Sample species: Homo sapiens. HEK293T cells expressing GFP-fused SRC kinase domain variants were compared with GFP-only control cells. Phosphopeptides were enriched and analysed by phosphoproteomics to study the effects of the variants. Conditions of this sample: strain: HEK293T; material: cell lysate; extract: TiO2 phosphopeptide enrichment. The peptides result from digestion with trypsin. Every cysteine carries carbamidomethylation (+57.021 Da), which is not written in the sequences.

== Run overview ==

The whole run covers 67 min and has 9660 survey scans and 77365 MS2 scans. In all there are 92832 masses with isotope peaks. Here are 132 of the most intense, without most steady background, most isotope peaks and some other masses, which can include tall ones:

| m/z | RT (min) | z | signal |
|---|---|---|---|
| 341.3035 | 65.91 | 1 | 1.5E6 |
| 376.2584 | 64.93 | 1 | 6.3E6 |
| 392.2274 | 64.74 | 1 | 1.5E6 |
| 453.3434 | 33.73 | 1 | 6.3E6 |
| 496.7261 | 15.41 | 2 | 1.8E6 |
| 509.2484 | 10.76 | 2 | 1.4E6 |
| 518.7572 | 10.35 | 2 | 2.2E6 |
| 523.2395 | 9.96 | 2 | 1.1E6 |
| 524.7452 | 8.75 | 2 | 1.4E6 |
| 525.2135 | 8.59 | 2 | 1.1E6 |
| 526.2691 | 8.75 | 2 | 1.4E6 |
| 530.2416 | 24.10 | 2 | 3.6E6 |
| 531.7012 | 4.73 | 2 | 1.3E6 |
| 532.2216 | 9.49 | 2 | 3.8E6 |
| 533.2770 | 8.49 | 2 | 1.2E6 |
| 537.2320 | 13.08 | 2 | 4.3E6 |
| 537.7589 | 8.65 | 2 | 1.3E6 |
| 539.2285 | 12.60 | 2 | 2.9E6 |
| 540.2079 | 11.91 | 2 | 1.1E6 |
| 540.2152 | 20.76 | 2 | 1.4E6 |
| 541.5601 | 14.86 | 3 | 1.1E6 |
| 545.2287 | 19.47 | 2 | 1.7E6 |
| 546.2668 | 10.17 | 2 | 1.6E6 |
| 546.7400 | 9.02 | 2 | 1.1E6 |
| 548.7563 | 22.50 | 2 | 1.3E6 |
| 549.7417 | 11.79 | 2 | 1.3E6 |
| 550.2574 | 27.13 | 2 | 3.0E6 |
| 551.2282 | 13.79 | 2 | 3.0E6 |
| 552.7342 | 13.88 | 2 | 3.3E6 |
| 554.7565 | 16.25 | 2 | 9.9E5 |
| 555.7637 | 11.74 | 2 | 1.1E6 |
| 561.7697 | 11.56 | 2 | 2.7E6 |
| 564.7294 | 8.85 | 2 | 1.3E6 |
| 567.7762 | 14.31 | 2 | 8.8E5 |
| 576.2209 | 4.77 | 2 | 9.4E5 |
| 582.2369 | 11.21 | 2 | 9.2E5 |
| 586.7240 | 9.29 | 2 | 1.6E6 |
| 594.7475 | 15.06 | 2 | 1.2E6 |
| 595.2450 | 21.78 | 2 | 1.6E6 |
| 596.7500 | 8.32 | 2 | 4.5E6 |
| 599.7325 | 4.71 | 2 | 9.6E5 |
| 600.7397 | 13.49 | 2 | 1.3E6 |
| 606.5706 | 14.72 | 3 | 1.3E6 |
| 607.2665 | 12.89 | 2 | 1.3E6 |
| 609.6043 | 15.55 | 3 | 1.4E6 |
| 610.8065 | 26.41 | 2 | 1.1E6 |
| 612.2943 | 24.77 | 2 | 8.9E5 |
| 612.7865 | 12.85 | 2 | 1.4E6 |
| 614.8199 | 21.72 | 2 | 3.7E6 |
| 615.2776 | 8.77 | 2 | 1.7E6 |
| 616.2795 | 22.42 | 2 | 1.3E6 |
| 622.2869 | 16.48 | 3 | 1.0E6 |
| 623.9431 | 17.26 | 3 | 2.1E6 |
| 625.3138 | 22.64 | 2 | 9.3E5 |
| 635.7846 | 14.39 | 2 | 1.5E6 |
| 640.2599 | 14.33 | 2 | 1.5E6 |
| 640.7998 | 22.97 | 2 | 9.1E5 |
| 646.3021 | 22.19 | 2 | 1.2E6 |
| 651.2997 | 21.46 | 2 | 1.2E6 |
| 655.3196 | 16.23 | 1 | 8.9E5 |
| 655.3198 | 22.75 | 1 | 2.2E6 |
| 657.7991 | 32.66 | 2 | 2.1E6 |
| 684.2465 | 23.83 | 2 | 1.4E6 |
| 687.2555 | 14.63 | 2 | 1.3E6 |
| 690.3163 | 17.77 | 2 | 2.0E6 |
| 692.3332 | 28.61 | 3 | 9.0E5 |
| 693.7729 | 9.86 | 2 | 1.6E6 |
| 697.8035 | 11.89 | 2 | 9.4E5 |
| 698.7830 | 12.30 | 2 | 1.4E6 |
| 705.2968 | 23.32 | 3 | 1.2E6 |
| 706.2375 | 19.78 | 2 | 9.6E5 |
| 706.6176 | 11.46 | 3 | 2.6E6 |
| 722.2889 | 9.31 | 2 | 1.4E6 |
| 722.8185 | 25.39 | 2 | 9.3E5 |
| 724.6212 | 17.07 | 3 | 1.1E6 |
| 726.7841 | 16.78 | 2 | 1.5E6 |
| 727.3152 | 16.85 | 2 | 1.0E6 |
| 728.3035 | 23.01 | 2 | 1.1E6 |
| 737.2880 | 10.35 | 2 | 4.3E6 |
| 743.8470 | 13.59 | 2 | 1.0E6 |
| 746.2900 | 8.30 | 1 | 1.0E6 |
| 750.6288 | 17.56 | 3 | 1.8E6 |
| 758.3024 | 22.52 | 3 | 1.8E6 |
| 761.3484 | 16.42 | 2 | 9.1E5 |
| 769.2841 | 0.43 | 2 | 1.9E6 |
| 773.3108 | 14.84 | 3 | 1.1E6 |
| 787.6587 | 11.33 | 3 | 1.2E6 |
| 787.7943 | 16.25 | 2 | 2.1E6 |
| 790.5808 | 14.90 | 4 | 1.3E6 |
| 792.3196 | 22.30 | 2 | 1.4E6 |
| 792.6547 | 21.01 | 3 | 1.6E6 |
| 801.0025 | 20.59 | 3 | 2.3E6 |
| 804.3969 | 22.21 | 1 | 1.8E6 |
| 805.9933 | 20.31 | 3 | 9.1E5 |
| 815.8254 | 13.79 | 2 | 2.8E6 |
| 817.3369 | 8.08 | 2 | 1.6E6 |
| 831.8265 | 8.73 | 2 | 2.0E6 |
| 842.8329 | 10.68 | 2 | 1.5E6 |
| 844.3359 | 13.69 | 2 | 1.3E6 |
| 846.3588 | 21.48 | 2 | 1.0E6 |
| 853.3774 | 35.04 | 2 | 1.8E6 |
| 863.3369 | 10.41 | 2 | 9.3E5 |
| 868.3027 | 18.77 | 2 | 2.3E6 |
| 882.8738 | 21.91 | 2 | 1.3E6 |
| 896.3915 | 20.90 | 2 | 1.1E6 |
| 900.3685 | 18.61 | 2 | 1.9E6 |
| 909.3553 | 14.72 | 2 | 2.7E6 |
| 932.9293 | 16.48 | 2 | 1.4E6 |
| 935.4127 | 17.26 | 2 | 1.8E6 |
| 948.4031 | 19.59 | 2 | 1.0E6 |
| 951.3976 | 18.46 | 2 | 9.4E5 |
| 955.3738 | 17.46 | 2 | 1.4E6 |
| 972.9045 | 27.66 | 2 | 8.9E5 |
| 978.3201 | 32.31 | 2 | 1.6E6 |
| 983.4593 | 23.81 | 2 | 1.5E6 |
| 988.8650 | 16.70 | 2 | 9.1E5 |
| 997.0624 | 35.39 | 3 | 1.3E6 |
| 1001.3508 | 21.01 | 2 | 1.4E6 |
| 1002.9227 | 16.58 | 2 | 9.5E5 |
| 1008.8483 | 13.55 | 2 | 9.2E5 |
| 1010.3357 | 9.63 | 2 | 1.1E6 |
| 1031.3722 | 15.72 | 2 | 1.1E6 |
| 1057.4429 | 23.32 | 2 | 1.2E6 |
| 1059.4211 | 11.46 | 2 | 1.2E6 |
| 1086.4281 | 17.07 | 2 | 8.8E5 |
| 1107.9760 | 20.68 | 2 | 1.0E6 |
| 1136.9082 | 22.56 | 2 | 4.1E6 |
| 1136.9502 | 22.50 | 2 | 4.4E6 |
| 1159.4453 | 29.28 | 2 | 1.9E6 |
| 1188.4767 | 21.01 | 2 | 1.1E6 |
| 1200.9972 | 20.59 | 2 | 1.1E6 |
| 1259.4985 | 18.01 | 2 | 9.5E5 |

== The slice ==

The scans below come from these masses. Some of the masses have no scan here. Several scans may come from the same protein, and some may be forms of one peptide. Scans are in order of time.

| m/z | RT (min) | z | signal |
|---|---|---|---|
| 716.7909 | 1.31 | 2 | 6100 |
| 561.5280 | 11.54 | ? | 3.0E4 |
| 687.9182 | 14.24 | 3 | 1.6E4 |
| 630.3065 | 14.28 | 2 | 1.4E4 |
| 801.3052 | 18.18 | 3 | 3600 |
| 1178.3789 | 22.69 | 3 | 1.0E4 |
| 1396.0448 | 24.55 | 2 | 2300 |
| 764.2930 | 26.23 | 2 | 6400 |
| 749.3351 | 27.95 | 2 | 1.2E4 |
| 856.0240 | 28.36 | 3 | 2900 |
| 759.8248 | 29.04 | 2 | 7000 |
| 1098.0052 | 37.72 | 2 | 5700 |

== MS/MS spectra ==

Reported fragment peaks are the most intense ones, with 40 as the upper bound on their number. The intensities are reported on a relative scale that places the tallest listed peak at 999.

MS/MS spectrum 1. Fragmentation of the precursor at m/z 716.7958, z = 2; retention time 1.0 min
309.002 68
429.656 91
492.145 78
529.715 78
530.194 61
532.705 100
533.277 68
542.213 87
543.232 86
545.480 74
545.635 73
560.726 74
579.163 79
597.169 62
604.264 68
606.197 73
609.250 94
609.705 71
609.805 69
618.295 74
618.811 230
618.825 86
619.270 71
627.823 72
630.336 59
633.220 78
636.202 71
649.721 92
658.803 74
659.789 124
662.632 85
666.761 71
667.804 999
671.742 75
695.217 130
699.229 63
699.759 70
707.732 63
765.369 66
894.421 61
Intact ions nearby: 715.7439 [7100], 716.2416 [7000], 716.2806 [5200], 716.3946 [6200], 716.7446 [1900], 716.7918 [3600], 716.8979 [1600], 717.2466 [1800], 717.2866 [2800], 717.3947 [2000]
Matches: {"RQSS(ph)PS(ph)PSRDR": "20%", "RQS(ph)SPS(ph)PSRDR": "5%"}
Protein: SH2 domain-containing adapter protein B (SHB, Q15464), if the peptide is right
Explained peaks, assuming the first: 533.277 y4+; 630.336 y5+; 667.804 p-H3PO4++

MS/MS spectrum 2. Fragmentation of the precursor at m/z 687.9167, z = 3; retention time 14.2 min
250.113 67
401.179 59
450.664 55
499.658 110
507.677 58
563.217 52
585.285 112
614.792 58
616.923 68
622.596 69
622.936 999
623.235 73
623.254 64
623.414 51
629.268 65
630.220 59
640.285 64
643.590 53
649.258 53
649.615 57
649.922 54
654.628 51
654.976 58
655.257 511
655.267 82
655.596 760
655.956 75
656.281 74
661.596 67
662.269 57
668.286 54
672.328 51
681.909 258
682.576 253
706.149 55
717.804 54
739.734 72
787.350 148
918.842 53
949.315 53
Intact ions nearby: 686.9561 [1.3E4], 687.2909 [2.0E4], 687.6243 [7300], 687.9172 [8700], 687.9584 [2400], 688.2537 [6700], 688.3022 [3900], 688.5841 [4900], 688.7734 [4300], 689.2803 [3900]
Matches: {"RHQYSDY(ph)DY(ph)HSSSEK": "15%", "RHQYSDYDY(ph)HS(ph)SSEK": "15%", "RHQYSDYDY(ph)HSS(ph)SEK": "10%", "RHQYSDYDY(ph)HSSS(ph)EK": "5%"}
Protein: Tight junction protein 2 (TJP2, Q9UDY2), if the peptide is right
Explained peaks, assuming the first: 585.285 b4+; 672.328 b5+; 787.350 b6+; 450.664 y7-NH3++; 507.677 y8-H2O++; 949.315 b14-H2O++; 655.257 p-H3PO4+++; 681.909 p-H2O+++; 655.596 p-H3PO4+++ M+1

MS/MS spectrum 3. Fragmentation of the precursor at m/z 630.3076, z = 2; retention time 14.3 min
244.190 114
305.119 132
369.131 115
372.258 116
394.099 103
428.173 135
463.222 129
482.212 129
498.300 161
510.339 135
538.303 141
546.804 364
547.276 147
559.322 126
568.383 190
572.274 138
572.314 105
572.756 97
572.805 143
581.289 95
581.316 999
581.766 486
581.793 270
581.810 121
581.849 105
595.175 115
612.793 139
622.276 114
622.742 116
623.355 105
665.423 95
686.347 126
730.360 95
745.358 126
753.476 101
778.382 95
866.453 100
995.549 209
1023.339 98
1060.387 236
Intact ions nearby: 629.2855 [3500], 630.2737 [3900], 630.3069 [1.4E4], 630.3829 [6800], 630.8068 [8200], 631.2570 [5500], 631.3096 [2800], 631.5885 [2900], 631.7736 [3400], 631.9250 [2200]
Matches: {"S(ph)PENSPPVKPK": "99%"}
Protein: Protein Shroom3 (SHROOM3, Q8TF72)
Explained peaks: 372.258 y3+; 568.383 y5+; 665.423 y6+; 995.549 y9+; 546.804 y10++; 394.099 b3+; 595.175 b5+; 581.316 p-H3PO4++; 428.173 internal-PENS

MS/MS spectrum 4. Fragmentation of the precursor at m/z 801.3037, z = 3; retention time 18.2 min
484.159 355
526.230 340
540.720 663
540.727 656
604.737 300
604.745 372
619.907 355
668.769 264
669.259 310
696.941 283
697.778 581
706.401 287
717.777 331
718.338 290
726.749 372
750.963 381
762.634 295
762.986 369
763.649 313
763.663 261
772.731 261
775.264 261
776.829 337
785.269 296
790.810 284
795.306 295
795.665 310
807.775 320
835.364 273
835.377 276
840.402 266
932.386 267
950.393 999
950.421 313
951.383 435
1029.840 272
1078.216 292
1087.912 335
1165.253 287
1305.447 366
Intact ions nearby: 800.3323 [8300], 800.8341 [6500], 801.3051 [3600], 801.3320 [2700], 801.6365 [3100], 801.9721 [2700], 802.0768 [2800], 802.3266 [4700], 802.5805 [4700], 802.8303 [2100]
Matches: {"LGGDEDGYEEEEDENSRQSED": "55%"}
Protein: SAP30-binding protein (SAP30BP, Q9UHR5), if the peptide is right
Explained peaks: 835.364 y7+; 604.737 y10++; 669.259 y11++; 1087.912 y18++; 795.306 p-H2O+++

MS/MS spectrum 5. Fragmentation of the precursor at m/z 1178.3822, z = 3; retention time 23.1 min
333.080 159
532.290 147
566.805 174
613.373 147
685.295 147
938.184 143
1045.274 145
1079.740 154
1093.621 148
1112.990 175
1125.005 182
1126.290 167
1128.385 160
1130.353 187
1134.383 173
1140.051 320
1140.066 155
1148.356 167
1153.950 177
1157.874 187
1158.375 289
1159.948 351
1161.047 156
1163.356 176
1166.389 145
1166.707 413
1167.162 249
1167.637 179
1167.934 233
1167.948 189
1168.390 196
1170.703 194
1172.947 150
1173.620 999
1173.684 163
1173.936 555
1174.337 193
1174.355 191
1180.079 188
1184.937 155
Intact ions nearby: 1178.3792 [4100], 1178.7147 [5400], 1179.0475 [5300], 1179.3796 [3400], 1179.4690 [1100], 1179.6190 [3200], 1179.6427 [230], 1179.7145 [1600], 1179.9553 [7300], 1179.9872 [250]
Matches: no confident match

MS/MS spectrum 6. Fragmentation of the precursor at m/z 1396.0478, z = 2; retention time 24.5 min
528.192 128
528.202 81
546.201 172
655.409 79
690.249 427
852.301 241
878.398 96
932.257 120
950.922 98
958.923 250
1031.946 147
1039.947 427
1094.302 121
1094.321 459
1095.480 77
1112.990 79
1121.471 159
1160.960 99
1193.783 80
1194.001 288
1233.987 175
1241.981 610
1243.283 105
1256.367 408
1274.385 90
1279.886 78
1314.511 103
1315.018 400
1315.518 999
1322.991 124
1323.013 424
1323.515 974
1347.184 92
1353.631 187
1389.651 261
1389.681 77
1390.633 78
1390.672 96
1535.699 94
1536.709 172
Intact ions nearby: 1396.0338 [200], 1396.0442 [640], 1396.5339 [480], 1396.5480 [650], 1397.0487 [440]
Matches: none found

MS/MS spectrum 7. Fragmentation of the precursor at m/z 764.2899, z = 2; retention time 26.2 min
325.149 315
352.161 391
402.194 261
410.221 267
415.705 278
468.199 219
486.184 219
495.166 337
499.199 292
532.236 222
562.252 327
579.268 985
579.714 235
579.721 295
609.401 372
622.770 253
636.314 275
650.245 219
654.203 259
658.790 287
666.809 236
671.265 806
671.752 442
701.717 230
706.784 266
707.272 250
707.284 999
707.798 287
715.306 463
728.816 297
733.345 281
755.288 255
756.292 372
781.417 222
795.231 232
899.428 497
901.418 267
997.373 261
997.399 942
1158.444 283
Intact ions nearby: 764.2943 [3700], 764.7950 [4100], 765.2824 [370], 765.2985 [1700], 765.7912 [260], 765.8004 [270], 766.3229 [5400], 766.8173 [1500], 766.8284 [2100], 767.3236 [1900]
Matches: {"EGPSCPS(ph)PGPFCR": "90%"}
Protein: C2 domain-containing protein 3 (C2CD3, Q4AC94)
Explained peaks: 579.268 y4+; 733.345 y6+; 997.399 y8+; 499.199 y8++; 671.265 y11++; 795.231 b7+; 562.252 y4-NH3+; 899.428 y8-H3PO4+; 715.306 p-H3PO4++; 755.288 p-H2O++

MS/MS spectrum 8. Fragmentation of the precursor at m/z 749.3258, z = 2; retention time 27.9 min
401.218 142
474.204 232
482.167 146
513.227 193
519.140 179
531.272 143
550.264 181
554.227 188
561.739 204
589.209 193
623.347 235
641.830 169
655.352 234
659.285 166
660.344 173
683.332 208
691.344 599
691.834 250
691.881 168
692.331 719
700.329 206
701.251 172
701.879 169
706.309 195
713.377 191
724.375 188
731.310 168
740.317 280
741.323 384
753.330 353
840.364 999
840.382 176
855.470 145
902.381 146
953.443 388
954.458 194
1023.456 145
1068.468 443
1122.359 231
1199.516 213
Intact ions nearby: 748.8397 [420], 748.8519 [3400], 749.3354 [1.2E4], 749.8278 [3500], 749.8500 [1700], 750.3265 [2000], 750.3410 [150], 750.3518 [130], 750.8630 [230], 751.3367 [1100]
Matches: {"SPNMDISSS(ph)PNIR": "75%", "SPNMDISS(ph)SPNIR": "15%"}
Protein: Bromodomain and WD repeat-containing protein 3 (BRWD3, Q6RI45)
Explained peaks, assuming the first: 753.330 y6+; 840.364 y7+; 953.443 y8+; 1068.468 y9+; 1199.516 y10+; 655.352 y6-H3PO4+; 855.470 y8-H3PO4+; 700.329 p-H3PO4++; 740.317 p-H2O++; 474.204 internal-NMDI

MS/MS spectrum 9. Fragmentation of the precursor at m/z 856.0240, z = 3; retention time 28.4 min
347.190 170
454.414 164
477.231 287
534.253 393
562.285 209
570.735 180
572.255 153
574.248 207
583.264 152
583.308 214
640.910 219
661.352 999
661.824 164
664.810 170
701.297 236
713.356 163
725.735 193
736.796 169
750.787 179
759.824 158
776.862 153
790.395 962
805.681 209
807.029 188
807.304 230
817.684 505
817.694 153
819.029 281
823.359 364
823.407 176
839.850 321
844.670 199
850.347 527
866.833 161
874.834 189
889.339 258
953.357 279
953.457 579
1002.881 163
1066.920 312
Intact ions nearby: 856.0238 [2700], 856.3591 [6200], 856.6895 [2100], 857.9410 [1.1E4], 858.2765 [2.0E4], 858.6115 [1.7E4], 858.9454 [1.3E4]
Matches: {"KLDPEEEDDS(ph)FNNYEVQSEAK": "90%"}
Protein: Calcineurin-binding protein cabin-1 (CABIN1, Q9Y6J0)
Explained peaks: 347.190 y3+; 562.285 y5+; 661.352 y6+; 790.395 y7+; 953.457 y8+; 477.231 y8++; 534.253 y9++; 664.810 y11++; 583.308 b5+; 807.304 b13++; 953.357 b15++; 1066.920 b17++; 570.735 b10-H3PO4++; 701.297 b12-H3PO4++; 839.850 b14-H3PO4++; 823.359 p-H3PO4+++; 850.347 p-NH3+++

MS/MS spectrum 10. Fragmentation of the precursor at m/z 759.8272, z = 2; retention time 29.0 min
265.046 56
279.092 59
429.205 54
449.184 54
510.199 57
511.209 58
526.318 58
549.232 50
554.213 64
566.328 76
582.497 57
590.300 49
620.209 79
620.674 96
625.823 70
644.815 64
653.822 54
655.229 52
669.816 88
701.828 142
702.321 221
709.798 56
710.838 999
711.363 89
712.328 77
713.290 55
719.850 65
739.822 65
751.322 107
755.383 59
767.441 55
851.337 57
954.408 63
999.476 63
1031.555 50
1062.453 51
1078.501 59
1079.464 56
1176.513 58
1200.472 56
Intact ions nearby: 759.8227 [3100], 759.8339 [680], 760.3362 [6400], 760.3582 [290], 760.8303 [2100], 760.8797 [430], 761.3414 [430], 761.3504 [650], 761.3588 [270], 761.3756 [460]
Matches: {"(ac)-AENHCELLS(ph)PAR": "60%"}
Protein: BTB/POZ domain-containing protein KCTD5 (KCTD5, Q9NXV2), if the peptide is right
Explained peaks: 510.199 y4+; 767.441 y7-H3PO4+; 710.838 p-H3PO4++; 751.322 p-NH3++

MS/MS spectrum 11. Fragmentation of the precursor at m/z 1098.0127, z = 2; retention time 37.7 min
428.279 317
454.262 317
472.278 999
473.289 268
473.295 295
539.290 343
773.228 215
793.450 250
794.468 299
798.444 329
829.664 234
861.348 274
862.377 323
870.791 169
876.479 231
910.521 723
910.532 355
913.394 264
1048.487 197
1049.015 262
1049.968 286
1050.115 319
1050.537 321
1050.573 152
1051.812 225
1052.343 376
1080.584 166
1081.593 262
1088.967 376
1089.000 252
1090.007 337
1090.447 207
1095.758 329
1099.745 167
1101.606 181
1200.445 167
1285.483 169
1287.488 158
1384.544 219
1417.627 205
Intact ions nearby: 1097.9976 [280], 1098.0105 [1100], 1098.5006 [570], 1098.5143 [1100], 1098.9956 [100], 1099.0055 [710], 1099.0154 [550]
Matches: {"LGSLTPEIVSTPSS(ph)PEEEDK": "30%", "LGSLTPEIVST(ph)PSSPEEEDK": "15%", "LGSLTPEIVSTPS(ph)SPEEEDK": "10%"}
Protein: UBX domain-containing protein 2B (UBXN2B, Q14CS0), if the peptide is right
Explained peaks, assuming the first: 1285.483 y11+; 1384.544 y12+; 862.377 y15++; 472.278 b5+; 910.521 b9+; 454.262 b5-H2O+; 793.450 b8-H2O+; 1080.584 b11-H2O+; 1049.015 p-H3PO4++; 1089.000 p-H2O++

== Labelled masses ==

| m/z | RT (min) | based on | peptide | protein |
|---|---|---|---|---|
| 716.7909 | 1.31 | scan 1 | RQSS(ph)PS(ph)PSRDR (only a guess) | SHB, if the peptide is right |
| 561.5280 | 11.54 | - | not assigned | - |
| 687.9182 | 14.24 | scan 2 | RHQYSDY(ph)DY(ph)HSSSEK (only a guess) | TJP2, if the peptide is right |
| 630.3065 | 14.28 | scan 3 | S(ph)PENSPPVKPK | SHROOM3 |
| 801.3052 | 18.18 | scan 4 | LGGDEDGYEEEEDENSRQSED (uncertain) | SAP30BP, if the peptide is right |
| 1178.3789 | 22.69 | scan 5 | not assigned | - |
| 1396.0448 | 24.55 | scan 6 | not assigned | - |
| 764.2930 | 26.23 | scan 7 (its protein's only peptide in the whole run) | EGPSCPS(ph)PGPFCR | C2CD3 (rests on one peptide) |
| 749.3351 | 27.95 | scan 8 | SPNMDISSS(ph)PNIR (site uncertain) | BRWD3 |
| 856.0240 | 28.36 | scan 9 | KLDPEEEDDS(ph)FNNYEVQSEAK | CABIN1 |
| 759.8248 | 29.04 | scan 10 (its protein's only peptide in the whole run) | (ac)-AENHCELLS(ph)PAR (uncertain) | KCTD5, if the peptide is right (rests on one peptide) |
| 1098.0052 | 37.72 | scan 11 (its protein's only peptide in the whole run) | LGSLTPEIVSTPSS(ph)PEEEDK (only a guess) | UBXN2B, if the peptide is right (rests on one peptide) |